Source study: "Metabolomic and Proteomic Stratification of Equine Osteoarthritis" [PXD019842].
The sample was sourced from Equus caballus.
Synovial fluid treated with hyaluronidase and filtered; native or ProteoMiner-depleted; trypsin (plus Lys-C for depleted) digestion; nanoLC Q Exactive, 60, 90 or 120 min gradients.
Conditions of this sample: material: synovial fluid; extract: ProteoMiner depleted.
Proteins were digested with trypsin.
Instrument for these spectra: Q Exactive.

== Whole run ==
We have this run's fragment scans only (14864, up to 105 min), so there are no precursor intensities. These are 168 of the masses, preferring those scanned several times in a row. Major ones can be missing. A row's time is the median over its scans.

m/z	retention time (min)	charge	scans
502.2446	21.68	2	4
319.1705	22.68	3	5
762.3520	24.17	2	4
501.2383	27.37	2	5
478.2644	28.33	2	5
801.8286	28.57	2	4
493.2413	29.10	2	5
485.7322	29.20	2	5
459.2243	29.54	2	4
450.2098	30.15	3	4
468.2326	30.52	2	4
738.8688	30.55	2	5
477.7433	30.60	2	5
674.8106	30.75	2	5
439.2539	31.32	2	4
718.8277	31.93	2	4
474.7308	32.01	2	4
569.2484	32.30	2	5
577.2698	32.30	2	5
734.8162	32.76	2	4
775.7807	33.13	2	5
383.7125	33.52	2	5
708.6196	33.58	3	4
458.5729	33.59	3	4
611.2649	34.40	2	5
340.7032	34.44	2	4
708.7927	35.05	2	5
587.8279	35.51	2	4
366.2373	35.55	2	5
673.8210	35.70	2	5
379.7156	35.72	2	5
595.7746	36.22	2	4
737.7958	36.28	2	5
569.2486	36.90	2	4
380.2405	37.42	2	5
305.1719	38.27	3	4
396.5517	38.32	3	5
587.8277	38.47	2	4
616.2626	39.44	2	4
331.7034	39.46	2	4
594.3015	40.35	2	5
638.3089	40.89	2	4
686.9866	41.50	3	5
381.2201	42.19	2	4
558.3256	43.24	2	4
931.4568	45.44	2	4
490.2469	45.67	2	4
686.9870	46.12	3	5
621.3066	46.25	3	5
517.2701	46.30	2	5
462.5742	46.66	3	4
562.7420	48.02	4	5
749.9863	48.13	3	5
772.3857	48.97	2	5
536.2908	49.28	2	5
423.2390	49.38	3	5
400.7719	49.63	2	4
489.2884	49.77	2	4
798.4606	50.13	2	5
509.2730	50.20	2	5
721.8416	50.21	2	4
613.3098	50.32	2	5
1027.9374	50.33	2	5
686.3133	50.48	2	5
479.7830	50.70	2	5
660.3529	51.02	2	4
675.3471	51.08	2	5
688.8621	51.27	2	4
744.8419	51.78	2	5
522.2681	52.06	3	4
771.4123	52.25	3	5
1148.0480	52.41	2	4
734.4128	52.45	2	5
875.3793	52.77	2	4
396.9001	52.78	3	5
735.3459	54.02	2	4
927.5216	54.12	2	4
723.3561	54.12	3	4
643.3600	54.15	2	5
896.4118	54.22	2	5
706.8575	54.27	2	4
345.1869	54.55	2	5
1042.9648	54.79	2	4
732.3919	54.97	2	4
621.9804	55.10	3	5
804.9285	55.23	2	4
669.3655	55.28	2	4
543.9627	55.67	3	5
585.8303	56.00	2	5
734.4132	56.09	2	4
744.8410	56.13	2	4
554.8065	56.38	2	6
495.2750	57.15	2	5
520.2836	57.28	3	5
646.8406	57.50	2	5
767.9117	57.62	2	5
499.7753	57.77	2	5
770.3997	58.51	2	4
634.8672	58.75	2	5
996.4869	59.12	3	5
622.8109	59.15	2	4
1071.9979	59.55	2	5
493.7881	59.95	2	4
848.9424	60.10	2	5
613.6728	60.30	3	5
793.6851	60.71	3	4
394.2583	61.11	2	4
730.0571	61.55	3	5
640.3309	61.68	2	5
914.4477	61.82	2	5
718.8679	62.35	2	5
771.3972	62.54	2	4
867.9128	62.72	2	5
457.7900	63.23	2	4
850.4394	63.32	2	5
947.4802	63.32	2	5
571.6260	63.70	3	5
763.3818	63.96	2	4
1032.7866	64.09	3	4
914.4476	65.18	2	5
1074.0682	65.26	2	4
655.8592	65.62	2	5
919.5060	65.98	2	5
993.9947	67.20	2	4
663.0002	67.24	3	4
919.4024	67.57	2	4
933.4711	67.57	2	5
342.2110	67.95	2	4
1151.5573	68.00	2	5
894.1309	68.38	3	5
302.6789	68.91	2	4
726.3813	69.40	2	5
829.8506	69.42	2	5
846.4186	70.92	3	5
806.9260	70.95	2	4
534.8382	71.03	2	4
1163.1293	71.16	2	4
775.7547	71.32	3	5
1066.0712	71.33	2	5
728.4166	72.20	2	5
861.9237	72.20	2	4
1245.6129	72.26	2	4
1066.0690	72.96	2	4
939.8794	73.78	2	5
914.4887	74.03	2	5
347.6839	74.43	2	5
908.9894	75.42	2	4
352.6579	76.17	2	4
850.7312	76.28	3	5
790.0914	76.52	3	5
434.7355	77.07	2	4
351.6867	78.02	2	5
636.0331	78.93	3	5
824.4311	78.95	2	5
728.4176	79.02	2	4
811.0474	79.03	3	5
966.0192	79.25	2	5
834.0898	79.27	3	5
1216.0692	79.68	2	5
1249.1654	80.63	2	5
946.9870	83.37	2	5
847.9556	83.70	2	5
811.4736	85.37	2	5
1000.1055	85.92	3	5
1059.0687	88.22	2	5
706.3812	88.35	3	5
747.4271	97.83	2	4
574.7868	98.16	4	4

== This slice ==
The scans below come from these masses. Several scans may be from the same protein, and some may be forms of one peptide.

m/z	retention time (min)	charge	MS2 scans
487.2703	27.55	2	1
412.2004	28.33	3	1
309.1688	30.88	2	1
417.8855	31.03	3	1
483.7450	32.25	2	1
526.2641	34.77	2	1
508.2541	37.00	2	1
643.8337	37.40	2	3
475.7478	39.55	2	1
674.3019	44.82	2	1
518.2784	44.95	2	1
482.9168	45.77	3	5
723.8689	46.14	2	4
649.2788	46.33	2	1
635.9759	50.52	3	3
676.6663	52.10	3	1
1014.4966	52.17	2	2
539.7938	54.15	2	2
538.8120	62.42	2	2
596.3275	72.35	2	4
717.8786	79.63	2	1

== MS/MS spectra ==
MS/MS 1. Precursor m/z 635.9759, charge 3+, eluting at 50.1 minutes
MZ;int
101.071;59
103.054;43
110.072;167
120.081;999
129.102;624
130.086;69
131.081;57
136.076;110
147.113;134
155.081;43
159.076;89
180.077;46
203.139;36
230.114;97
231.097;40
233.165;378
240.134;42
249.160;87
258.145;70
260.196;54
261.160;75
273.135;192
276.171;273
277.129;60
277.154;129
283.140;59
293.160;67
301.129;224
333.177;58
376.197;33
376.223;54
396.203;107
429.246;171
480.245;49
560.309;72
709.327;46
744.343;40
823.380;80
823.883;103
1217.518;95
First choice: FLSAATDGNRWEEPGQK
Probability: 90%
Could also be: -
Source protein: a variant or close relative of Complement C3 (C3, A0A9L0RG95)
Fragment matches: immonium Q (101.07), immonium F (120.08), y1-H2O (129.10), y1-NH3 (130.09), y1 (147.11), internal SAA (230.11), a2 (233.17), y2-NH3 (258.15), b2 (261.16), internal PGQ (283.14), y4 (429.25), y13^2+ (744.34), y15^2+ (823.38), y15^2+ isotope (823.88)

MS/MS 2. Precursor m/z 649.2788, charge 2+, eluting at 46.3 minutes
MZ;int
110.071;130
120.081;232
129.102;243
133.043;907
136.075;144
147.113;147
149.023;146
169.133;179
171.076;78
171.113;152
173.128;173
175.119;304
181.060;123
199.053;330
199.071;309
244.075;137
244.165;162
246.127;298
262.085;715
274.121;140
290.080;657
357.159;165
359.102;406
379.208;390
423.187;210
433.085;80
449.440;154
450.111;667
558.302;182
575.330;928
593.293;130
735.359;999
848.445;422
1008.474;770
First choice: C(cam)EC(cam)IC(cam)PVGFR
Probability: 99%
Could also be: -
Source protein: Complement component C8 beta chain (C8B, A0A3Q2LBD1)
Fragment matches: immonium F (120.08), a1 (133.04), y1 (175.12), internal C(cam)I-CO (246.13), a2 (262.09), internal C(cam)I (274.12), b2 (290.08), internal C(cam)PV (357.16), y3 (379.21), b3 (450.11), y5-NH3 (558.30), y5 (575.33), y6 (735.36), y7 (848.45), y8 (1008.47)

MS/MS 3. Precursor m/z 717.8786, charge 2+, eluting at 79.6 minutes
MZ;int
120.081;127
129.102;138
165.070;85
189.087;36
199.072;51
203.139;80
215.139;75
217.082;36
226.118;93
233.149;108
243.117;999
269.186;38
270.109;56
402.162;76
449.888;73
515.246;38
First choice: DTANLFPQTTLTL
Probability: 90%
Could also be: -
Source protein: Ceruloplasmin (CP, F6PQ46)
Fragment matches: immonium F (120.08), a2 (189.09), b2-H2O (199.07), y2-H2O (215.14), b2 (217.08), y2 (233.15), b3-H2O (270.11), b4 (402.16), b5 (515.25)

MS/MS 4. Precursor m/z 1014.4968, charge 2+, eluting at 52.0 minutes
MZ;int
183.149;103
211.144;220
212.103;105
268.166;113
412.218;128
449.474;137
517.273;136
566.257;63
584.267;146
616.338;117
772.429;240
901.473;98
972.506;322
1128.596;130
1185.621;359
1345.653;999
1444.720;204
First choice: GDSGGPLVC(cam)GGVAEGVVTSGPR
Probability: 90%
Could also be: -
Source protein: Complement factor D (A0A3Q2LBP6)
Fragment matches: internal PL-CO (183.15), internal PL (211.14), internal GGP (212.10), internal GPL (268.17), y5 (517.27), b7-H2O (566.26), b7 (584.27), y6 (616.34), y8 (772.43), y9 (901.47), y10 (972.51), y12 (1128.60), y13 (1185.62), y14 (1345.65), y15 (1444.72)

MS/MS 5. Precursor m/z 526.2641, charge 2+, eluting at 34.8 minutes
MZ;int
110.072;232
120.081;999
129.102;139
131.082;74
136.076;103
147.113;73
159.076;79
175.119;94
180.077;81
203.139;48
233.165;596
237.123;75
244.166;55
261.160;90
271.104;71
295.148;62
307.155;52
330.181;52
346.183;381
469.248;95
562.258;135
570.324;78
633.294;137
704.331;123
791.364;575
First choice: FLSAATDGNR
Probability: 99%
Could also be: -
Source protein: a variant or close relative of Complement C3 (C3, A0A9L0RG95)
Fragment matches: immonium F (120.08), internal SA-CO (131.08), internal SA (159.08), y1 (175.12), a2 (233.17), b2 (261.16), b3-H2O (330.18), y3 (346.18), y5 (562.26), y6 (633.29), y7 (704.33), y8 (791.36)

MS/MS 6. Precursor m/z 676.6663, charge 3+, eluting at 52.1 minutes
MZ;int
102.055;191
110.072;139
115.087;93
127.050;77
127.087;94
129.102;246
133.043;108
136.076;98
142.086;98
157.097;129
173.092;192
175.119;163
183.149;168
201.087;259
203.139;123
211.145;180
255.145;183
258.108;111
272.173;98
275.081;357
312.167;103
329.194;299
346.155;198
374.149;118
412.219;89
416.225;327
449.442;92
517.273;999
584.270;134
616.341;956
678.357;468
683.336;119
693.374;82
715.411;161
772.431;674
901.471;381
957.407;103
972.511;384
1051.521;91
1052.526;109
The same neutral mass as scan 4, in a different charge state and at about the same time. Recurring here: that scan's b7, y5, y6, y8, y9 and y10.
First choice: GDSGGPLVC(cam)GGVAEGVVTSGPR
Probability: 99%
Could also be: -
Source protein: Complement factor D (A0A3Q2LBP6)
Fragment matches: immonium E (102.06), internal GV-CO (129.10), immonium C(cam) (133.04), internal GV (157.10), internal AE-CO (173.09), y1 (175.12), internal PL-CO (183.15), internal AE (201.09), internal PL (211.15), y2-NH3 (255.15), internal AEG (258.11), y2 (272.17), internal C(cam)GG (275.08), y3-NH3 (312.17), y3 (329.19), internal VC(cam)GG (374.15), y4 (416.23), y5 (517.27), b7 (584.27), y6 (616.34), b8 (683.34), y7 (715.41), y8 (772.43), y9 (901.47), b11 (957.41), y10 (972.51)

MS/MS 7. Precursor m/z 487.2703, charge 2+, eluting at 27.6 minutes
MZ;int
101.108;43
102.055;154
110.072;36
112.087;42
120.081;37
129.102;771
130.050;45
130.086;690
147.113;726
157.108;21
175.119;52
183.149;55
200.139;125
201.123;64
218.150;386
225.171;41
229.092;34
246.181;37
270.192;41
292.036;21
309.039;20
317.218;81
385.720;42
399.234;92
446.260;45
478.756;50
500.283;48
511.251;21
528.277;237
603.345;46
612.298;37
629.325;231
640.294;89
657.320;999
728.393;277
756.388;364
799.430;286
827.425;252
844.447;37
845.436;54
First choice: KEAAQEAVK
Probability: 90%
Could also be: RIEEEVAK (5%)
Source protein: Synaptotagmin binding cytoplasmic RNA interacting protein (SYNCRIP, A0A3Q2H857)
Fragment matches for the leading candidate: a1 (101.11), immonium E (102.06), y1-H2O (129.10), y1-NH3 (130.09), y1 (147.11), y2 (246.18), y3 (317.22), y4 (446.26), precursor-NH3^2+ (478.76), a5 (500.28), b5-NH3 (511.25), b5 (528.28), a6 (629.33), b6-NH3 (640.29), b6 (657.32), a8 (799.43), b8 (827.43), y8 (845.44)

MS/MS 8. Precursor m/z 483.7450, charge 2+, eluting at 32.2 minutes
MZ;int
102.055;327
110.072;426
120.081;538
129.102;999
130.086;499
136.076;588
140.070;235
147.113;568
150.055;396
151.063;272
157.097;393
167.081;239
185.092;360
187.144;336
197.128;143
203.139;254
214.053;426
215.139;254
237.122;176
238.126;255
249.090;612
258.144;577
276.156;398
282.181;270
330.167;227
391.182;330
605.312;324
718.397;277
First choice: TM(ox)ITLDEK
Probability: 99%
Could also be: -
Source protein: Mimecan (OGN, F6PVJ6)
Fragment matches: immonium E (102.06), y1-H2O (129.10), y1-NH3 (130.09), y1 (147.11), b2-CH4SO (185.09), b2 (249.09), y2-H2O (258.14), y2 (276.16), internal TLD (330.17), y3 (391.18), y5 (605.31), y6 (718.40)

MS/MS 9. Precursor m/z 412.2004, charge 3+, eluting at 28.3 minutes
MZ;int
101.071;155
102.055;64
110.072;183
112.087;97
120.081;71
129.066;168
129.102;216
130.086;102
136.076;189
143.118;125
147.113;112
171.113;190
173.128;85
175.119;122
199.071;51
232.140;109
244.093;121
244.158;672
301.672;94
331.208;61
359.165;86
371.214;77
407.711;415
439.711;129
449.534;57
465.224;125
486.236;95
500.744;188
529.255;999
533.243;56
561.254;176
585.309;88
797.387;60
First choice: LGADM(ox)EDVRGR
Probability: 99%
Could also be: -
Source protein: Apolipoprotein E (APOE, F6VBP9)
Fragment matches: immonium E (102.06), immonium R-NH3 (112.09), a2 (143.12), b2 (171.11), y1 (175.12), y2 (232.14), internal GAD (244.09), y4^2+ (244.16), y5^2+ (301.67), y3-NH3 (371.21), y7-CH4SO^2+ (407.71), y7^2+ (439.71), y10-CH4SO^2+ (529.26), y10^2+ (561.25), y5-NH3 (585.31)

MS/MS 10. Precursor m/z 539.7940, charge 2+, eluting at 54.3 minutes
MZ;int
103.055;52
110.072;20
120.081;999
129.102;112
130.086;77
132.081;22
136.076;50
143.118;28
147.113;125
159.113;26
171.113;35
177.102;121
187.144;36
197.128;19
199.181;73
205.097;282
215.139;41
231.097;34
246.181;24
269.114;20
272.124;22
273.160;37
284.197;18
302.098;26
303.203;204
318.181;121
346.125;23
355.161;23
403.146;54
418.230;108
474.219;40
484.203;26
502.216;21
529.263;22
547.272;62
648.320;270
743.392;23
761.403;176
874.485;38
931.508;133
First choice: FGLLTEDGVK
Probability: 99%
Could also be: -
Source protein: C4a anaphylatoxin (LOC100059239, A0A9L0R7H5)
Fragment matches: immonium F (120.08), y1-H2O (129.10), y1-NH3 (130.09), internal GL-CO (143.12), y1 (147.11), internal GL (171.11), a2 (177.10), internal LT-CO (187.14), internal LT-H2O (197.13), b2 (205.10), internal LT (215.14), internal TE (231.10), y2 (246.18), internal DGV (272.12), internal GLL (284.20), internal EDG (302.10), y3 (303.20), b3 (318.18), internal TED (346.13), internal TEDG (403.15), y4 (418.23), y5-H2O (529.26), y5 (547.27), y6 (648.32), y7-H2O (743.39), y7 (761.40), y8 (874.49), y9 (931.51)

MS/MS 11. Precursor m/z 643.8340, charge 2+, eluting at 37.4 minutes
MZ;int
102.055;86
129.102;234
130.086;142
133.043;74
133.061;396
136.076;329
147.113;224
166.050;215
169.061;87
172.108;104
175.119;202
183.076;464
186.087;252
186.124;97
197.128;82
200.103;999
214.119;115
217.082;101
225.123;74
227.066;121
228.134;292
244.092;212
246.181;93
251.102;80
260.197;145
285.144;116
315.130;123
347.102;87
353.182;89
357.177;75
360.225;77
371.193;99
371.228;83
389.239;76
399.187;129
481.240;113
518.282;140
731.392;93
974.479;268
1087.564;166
First choice: AQIN(deam)QNVEELK
Probability: 65%
Could also be: AQINQ(deam)NVEELK (30%)
Source protein: Apolipoprotein A-IV (APOA4, A0A5F5PEE6)
Fragment matches for the leading candidate: immonium E (102.06), y1-H2O (129.10), y1-NH3 (130.09), y1 (147.11), a2 (172.11), b2-NH3 (183.08), internal NV-CO (186.12), b2 (200.10), internal NV (214.12), internal N(deam)Q (244.09), y2 (260.20), internal QIN(deam) (357.18), y3-H2O (371.23), y3 (389.24), y4 (518.28), y6 (731.39), y8 (974.48), y9 (1087.56)

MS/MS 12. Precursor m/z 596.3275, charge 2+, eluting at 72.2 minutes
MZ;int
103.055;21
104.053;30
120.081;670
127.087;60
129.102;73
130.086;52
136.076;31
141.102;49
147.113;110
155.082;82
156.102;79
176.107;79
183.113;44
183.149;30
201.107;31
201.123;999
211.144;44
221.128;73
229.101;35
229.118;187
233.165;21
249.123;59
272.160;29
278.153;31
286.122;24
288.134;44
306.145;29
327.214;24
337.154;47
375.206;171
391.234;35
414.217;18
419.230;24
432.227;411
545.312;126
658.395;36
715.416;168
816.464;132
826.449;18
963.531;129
First choice: DIFTGLIGPMK
Probability: 99%
Could also be: -
Source protein: Ceruloplasmin (CP, F6PQ46)
Fragment matches: immonium M (104.05), immonium F (120.08), internal GP-CO (127.09), y1-H2O (129.10), y1-NH3 (130.09), y1 (147.11), internal GP (155.08), internal PM-CO (201.11), a2 (201.12), internal FT-CO (221.13), internal PM (229.10), b2 (229.12), internal FT (249.12), internal TGL (272.16), y2 (278.15), internal GPM (286.12), internal FTG-H2O (288.13), internal FTG (306.15), y3 (375.21), y4-H2O (414.22), internal IFTG (419.23), y4 (432.23), y5 (545.31), y6 (658.40), y7 (715.42), y8 (816.46), y9 (963.53)

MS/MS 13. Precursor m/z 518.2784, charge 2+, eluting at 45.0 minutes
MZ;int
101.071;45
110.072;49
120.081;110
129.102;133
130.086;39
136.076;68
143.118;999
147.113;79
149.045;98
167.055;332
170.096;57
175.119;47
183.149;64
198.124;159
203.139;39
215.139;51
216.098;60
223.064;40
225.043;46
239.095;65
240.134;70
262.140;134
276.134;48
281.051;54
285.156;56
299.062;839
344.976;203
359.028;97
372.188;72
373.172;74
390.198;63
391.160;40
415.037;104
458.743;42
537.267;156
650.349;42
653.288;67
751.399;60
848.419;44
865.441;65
First choice: (cam)-LNTLFQDK
Probability: 90%
Could also be: -
Source protein: Apolipoprotein A-IV (APOA4, A0A5F5PEE6)
Fragment matches: immonium Q (101.07), immonium F (120.08), y1-H2O (129.10), y1-NH3 (130.09), a1 (143.12), y1 (147.11), internal TL (215.14), internal NT (216.10), y2 (262.14), internal FQ (276.13), b2 (285.16), y3-H2O (372.19), y3-NH3 (373.17), y3 (390.20), internal FQD (391.16), y4 (537.27), y5 (650.35), y6 (751.40), y7-NH3 (848.42), y7 (865.44)

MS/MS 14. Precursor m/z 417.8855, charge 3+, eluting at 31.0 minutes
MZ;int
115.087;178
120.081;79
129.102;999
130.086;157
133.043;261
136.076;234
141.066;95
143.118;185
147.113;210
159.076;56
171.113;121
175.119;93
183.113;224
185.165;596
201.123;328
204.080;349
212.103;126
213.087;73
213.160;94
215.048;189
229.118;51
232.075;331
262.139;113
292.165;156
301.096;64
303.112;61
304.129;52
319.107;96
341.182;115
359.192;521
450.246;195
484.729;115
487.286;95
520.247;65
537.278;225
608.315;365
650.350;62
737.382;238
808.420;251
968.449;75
First choice: IVAC(cam)ASYKPDK
Probability: 99%
Could also be: -
Source protein: Complement C5 (C5, A0A9L0RMF3)
Fragment matches: y1-H2O (129.10), y1-NH3 (130.09), immonium C(cam) (133.04), immonium Y (136.08), y1 (147.11), a2 (185.17), b2 (213.16), y2 (262.14), internal C(cam)AS-H2O (301.10), internal AC(cam)A (303.11), internal C(cam)AS (319.11), y3-H2O (341.18), y3 (359.19), y8^2+ (484.73), y4 (487.29), y9^2+ (520.25), y5 (650.35), y6 (737.38), y7 (808.42), y8 (968.45)

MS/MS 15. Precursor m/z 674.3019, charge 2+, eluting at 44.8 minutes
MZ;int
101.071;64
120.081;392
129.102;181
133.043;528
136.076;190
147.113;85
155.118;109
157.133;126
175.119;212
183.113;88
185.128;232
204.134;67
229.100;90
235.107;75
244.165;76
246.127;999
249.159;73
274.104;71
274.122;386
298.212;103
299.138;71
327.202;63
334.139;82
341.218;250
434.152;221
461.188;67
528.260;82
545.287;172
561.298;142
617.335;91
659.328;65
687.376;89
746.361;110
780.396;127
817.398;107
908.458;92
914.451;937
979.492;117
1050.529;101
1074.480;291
First choice: C(cam)LC(cam)PASNPLC(cam)R
Probability: 99%
Could also be: -
Source protein: EGF-containing fibulin-like extracellular matrix protein 2 (EFEMP2, A0A5F5PL54)
Fragment matches: a1 (133.04), y1 (175.12), a2 (246.13), b2 (274.12), b3 (434.15), y4-NH3 (528.26), y4 (545.29), y5 (659.33), y6 (746.36), y7 (817.40), y8 (914.45), y9 (1074.48)

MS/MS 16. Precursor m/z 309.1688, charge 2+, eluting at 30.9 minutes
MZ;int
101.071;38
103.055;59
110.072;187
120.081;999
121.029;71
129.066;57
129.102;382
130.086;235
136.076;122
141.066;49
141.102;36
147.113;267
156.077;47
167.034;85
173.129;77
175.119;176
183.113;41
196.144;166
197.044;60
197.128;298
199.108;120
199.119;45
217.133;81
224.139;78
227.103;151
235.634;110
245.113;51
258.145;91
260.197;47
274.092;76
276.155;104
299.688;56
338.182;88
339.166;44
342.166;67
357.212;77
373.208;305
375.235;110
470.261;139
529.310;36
First choice: no confident match

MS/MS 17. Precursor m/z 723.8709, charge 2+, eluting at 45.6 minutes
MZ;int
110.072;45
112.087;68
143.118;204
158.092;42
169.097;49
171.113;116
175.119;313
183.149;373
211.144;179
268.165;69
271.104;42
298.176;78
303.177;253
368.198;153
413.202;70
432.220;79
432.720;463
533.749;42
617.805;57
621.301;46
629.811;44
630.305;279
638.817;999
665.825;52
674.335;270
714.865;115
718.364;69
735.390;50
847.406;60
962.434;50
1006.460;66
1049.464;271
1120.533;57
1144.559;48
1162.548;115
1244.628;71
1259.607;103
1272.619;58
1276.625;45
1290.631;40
First choice: VAPLSDEFREGAR
Probability: 99%
Could also be: -
Source protein: Apolipoprotein A-I (APOA1, A0A3Q2KK07)
Fragment matches: immonium R-NH3 (112.09), a2 (143.12), y1-NH3 (158.09), internal AP (169.10), b2 (171.11), y1 (175.12), internal PL-CO (183.15), internal PL (211.14), b3 (268.17), internal PLS (298.18), y3 (303.18), y6^2+ (368.20), internal PLSD (413.20), y4 (432.22), y7^2+ (432.72), y9^2+ (533.75), y11-H2O^2+ (629.81), y11-NH3^2+ (630.31), y11^2+ (638.82), y12-NH3^2+ (665.83), y12^2+ (674.34), precursor-H2O^2+ (714.87), y6-NH3 (718.36), y6 (735.39), y7-NH3 (847.41), y8-NH3 (962.43), y9-NH3 (1049.46), b10 (1144.56), y10-NH3 (1162.55), a12 (1244.63), y11-NH3 (1259.61), b12 (1272.62), y11 (1276.63)

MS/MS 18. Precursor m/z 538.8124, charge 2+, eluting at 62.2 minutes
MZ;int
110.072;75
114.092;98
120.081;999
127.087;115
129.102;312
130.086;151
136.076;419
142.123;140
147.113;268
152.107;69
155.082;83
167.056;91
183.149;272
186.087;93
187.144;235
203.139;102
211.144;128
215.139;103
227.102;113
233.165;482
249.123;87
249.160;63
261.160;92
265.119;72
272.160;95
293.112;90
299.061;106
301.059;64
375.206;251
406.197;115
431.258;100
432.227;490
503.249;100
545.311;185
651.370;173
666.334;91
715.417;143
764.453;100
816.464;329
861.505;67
Against scan 12, the neutral mass is about 115.03 Da lighter. The peaks in common include that scan's y1, y3, y4, y5, y7 and y8.
First choice: IFTGLIGPMK
Probability: 99%
Could also be: -
Source protein: Ceruloplasmin (CP, F6PQ46)
Fragment matches: immonium F (120.08), internal GP-CO (127.09), y1-H2O (129.10), y1-NH3 (130.09), y1 (147.11), internal GP (155.08), a2 (233.17), internal FT (249.12), b2 (261.16), internal TGL (272.16), y3 (375.21), y4 (432.23), y5 (545.31), y7 (715.42), y8 (816.46)

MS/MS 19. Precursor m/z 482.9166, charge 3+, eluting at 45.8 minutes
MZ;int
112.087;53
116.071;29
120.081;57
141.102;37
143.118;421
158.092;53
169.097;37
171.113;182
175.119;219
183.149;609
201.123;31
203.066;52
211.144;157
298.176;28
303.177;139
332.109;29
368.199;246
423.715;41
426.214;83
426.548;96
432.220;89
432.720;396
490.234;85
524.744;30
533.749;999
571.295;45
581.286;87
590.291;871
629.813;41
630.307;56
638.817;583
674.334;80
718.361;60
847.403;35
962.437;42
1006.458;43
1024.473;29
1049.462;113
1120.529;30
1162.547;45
The same neutral mass as scan 17, in a different charge state and at about the same time. The peaks in common include that scan's y1, y3, y4, y6^2+, y7^2+, y9^2+, y11^2+ and y12^2+.
First choice: VAPLSDEFREGAR
Probability: 99%
Could also be: -
Source protein: Apolipoprotein A-I (APOA1, A0A3Q2KK07)
Fragment matches: immonium R-NH3 (112.09), immonium F (120.08), internal AP-CO (141.10), a2 (143.12), y1-NH3 (158.09), internal AP (169.10), b2 (171.11), y1 (175.12), internal PL-CO (183.15), internal LS (201.12), internal SD (203.07), internal PL (211.14), internal PLS (298.18), y3 (303.18), internal SDE (332.11), y6^2+ (368.20), y7-H2O^2+ (423.72), y11^3+ (426.21), y11^3+ isotope (426.55), y4 (432.22), y7^2+ (432.72), y8^2+ (490.23), y9-H2O^2+ (524.74), y9^2+ (533.75), y5-NH3 (571.30), y10-H2O^2+ (581.29), y10^2+ (590.29), y11-H2O^2+ (629.81), y11-NH3^2+ (630.31), y11^2+ (638.82), y12^2+ (674.33), y6-NH3 (718.36), y7-NH3 (847.40), y8-NH3 (962.44), y9-NH3 (1049.46), y10-NH3 (1162.55)

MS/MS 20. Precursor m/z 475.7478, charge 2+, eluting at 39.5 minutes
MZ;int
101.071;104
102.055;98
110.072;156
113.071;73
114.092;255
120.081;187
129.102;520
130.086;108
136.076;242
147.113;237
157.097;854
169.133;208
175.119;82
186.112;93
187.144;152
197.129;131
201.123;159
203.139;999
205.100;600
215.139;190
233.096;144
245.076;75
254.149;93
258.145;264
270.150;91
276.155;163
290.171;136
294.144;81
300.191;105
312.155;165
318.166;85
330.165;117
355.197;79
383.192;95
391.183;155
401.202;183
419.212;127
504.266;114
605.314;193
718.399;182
Relative to scan 8, the neutral mass is about 15.99 Da lighter. The peaks in common include scan 8's y1, y2, y3, y5 and y6. Moved by the same mass: scan 8's b2 to 233.10.
First choice: TMITLDEK
Probability: 99%
Could also be: -
Source protein: Mimecan (OGN, F6PVJ6)
Fragment matches: immonium E (102.06), y1-H2O (129.10), y1-NH3 (130.09), y1 (147.11), a2 (205.10), b2 (233.10), y2-H2O (258.15), y2 (276.16), internal TLD-H2O (312.16), internal TLD (330.17), y3 (391.18), y4 (504.27), y5 (605.31), y6 (718.40)

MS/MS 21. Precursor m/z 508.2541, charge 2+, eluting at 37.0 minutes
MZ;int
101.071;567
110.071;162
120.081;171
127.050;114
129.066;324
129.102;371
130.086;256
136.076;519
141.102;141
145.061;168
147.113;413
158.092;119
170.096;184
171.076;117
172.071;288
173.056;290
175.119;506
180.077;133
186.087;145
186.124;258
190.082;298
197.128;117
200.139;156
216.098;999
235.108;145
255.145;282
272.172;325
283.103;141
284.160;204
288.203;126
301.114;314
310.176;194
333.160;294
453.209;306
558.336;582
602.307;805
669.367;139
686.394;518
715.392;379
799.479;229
First choice: DGQIGC(cam)IPR
Probability: 99%
Could also be: -
Source protein: CCN family member 3 (CCN3, A0A9L0RFQ0)
Fragment matches: immonium Q (101.07), a2 (145.06), y1-NH3 (158.09), b2 (173.06), y1 (175.12), y2-NH3 (255.15), y2 (272.17), b3-H2O (283.10), b3 (301.11), b5-H2O (453.21), y5 (602.31), y6 (715.39)

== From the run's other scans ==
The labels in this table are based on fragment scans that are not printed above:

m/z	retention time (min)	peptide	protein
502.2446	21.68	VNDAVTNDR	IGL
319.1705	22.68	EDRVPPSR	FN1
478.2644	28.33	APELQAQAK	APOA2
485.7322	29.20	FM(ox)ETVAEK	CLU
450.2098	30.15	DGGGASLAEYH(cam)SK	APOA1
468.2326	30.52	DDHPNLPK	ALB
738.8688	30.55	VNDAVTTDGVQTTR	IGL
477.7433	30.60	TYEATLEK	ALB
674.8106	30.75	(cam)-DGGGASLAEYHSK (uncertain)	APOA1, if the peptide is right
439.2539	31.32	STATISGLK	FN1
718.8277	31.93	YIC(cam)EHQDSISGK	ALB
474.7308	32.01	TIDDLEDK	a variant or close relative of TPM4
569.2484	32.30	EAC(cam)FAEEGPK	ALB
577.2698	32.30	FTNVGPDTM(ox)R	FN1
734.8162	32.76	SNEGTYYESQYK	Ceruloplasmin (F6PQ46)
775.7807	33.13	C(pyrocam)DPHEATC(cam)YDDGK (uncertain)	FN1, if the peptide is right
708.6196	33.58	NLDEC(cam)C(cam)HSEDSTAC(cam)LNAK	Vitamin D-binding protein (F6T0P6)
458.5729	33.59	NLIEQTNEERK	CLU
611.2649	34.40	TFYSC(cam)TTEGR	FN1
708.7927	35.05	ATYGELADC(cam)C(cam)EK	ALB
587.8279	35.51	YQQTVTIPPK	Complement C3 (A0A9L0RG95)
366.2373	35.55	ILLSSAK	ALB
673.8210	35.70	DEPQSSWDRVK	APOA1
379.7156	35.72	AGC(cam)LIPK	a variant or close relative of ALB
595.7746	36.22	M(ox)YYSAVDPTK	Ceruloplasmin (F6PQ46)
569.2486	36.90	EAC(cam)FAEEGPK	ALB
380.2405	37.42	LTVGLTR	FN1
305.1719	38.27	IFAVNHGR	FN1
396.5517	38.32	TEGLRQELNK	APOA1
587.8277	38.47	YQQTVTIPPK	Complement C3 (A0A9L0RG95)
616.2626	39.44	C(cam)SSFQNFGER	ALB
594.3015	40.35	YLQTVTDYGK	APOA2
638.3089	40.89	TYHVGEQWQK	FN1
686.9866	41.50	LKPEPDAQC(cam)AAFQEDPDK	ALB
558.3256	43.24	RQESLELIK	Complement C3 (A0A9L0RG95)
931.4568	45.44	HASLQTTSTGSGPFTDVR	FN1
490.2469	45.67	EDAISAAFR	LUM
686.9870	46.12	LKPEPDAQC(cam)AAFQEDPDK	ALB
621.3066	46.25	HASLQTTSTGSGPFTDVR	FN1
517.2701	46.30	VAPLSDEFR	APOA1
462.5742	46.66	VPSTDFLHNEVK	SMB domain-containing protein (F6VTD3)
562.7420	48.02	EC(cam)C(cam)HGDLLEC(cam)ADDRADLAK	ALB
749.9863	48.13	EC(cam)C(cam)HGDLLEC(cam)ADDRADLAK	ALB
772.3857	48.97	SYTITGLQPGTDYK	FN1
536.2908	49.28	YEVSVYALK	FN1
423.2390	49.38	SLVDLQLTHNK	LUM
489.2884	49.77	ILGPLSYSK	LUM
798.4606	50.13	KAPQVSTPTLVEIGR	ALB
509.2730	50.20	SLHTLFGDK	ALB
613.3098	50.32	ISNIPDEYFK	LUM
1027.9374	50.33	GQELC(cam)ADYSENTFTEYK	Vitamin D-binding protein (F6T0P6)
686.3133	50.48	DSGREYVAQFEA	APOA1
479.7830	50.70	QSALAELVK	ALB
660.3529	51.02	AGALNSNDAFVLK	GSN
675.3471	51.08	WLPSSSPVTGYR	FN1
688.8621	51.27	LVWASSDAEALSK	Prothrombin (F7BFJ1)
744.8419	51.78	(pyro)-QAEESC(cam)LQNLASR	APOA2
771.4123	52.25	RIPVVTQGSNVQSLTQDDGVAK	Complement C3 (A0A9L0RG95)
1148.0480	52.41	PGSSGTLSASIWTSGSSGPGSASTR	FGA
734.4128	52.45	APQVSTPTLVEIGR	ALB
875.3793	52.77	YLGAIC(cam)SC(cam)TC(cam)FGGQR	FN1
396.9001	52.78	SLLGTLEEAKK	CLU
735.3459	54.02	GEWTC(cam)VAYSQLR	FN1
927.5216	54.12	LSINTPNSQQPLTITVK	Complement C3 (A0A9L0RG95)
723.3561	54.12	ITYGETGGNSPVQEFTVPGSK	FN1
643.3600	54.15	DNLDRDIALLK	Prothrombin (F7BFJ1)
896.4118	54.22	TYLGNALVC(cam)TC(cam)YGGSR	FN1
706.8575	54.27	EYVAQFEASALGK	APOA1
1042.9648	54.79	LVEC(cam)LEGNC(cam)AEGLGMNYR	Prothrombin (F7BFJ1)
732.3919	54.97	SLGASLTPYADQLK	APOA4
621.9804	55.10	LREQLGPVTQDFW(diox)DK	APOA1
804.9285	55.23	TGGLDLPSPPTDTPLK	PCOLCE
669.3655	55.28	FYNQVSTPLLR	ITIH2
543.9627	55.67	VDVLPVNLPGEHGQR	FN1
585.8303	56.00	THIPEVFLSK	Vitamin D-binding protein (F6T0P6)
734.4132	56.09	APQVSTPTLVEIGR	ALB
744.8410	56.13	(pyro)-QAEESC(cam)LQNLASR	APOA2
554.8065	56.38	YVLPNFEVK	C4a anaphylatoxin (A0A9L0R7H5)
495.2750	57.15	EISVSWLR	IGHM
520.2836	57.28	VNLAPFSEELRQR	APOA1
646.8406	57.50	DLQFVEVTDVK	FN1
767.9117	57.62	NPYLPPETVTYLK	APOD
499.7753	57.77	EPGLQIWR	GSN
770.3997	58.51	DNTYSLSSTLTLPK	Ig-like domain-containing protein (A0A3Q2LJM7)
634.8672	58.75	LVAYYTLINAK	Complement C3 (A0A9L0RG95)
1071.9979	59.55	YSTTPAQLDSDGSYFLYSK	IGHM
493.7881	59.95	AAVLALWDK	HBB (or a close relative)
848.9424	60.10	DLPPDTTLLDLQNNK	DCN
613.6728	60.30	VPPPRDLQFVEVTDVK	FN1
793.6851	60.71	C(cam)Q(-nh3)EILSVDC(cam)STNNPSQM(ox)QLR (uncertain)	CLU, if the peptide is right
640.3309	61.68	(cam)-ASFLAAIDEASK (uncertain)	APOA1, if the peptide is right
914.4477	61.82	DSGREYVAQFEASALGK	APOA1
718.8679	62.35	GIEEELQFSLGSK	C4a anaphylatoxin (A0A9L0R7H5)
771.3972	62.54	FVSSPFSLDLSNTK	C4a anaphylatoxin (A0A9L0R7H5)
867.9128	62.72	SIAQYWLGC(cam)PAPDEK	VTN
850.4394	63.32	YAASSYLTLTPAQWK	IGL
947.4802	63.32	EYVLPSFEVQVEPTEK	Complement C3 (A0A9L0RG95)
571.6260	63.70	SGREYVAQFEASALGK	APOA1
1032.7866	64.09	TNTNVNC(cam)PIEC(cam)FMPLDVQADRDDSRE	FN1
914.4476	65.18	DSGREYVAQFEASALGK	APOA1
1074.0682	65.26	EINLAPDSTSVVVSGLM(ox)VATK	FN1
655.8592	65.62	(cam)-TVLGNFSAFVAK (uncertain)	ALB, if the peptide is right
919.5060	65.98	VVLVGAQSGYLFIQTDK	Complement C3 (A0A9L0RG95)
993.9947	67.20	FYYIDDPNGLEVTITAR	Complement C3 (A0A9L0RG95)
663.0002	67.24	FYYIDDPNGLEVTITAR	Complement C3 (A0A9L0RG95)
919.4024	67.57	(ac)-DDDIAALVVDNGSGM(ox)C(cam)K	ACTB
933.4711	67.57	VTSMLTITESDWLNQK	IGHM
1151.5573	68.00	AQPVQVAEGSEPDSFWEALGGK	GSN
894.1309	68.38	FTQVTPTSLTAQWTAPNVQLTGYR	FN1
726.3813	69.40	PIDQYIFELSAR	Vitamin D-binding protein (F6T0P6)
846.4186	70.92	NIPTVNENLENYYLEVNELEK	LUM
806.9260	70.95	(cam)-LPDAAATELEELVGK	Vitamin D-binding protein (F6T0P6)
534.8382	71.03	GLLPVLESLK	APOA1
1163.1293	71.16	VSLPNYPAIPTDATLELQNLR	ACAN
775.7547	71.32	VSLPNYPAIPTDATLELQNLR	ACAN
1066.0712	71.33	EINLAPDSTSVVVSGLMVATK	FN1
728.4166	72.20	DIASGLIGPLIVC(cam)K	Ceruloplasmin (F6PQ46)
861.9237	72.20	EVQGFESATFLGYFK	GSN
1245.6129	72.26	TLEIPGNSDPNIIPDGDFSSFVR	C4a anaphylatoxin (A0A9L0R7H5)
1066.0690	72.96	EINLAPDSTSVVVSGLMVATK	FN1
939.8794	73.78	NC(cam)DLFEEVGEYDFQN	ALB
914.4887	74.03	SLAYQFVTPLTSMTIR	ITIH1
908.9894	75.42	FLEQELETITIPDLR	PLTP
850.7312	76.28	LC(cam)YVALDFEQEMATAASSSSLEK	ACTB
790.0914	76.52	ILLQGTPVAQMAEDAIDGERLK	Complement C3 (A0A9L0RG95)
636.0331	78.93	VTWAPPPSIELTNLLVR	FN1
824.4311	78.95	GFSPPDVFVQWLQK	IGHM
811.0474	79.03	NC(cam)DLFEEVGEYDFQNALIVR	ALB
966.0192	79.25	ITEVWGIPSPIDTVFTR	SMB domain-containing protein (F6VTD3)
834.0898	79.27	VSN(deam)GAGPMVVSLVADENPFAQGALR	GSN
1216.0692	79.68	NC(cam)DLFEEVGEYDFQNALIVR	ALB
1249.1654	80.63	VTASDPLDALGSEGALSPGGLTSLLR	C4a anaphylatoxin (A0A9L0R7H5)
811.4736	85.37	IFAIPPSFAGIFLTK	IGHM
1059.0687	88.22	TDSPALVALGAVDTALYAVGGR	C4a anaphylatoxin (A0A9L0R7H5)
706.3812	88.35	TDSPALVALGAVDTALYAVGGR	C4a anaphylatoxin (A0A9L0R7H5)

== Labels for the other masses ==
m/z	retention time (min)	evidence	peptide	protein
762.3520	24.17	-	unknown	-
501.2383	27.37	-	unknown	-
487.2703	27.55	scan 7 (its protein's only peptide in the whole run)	KEAAQEAVK	SYNCRIP (rests on one peptide)
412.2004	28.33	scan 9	LGADM(ox)EDVRGR	APOE
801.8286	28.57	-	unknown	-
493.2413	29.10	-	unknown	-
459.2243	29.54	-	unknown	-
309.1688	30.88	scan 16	unknown	-
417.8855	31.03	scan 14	IVAC(cam)ASYKPDK	Complement C5 (A0A9L0RMF3)
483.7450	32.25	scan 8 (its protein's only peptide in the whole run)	TM(ox)ITLDEK	OGN (rests on one peptide)
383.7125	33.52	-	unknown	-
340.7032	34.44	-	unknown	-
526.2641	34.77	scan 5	FLSAATDGNR	a variant or close relative of Complement C3 (A0A9L0RG95)
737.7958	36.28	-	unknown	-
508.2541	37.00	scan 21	DGQIGC(cam)IPR	CCN3
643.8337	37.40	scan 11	AQIN(deam)QNVEELK (site uncertain)	APOA4
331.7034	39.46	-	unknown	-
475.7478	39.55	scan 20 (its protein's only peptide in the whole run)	TMITLDEK	OGN (rests on one peptide)
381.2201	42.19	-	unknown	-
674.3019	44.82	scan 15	C(cam)LC(cam)PASNPLC(cam)R	EFEMP2
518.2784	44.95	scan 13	(cam)-LNTLFQDK	APOA4
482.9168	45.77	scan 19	VAPLSDEFREGAR	APOA1
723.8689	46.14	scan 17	VAPLSDEFREGAR	APOA1
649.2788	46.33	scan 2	C(cam)EC(cam)IC(cam)PVGFR	C8B
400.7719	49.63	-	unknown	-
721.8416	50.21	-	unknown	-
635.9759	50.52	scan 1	FLSAATDGNRWEEPGQK	a variant or close relative of Complement C3 (A0A9L0RG95)
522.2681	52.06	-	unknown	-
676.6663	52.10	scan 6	GDSGGPLVC(cam)GGVAEGVVTSGPR	Complement factor D (A0A3Q2LBP6)
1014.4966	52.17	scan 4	GDSGGPLVC(cam)GGVAEGVVTSGPR	Complement factor D (A0A3Q2LBP6)
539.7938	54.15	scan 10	FGLLTEDGVK	C4a anaphylatoxin (A0A9L0R7H5)
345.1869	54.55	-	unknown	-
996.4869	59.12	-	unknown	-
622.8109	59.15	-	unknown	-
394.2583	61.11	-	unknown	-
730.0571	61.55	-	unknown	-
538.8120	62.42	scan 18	IFTGLIGPMK	Ceruloplasmin (F6PQ46)
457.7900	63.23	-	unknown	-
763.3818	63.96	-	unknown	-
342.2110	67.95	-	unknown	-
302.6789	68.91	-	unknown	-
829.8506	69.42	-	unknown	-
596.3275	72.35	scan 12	DIFTGLIGPMK	Ceruloplasmin (F6PQ46)
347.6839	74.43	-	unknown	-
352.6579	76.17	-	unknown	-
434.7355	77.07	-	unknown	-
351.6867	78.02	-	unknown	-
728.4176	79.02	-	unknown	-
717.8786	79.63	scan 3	DTANLFPQTTLTL	Ceruloplasmin (F6PQ46)
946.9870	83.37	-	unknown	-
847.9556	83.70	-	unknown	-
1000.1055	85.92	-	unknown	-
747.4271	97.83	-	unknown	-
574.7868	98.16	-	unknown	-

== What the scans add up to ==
- Scans 1 and 5: 2 peptides of Complement C3 (C3, A0A9L0RG95) or of its close relatives.
- Scans 3, 12 and 18: 3 peptides of Ceruloplasmin (CP, F6PQ46). These scans cover residues 547-557 and 672-684 of its 1066 residues.
- Scans 11 and 13: 2 peptides of Apolipoprotein A-IV (APOA4, A0A5F5PEE6). These scans cover residues 58-65 and 188-198 of its 381 residues.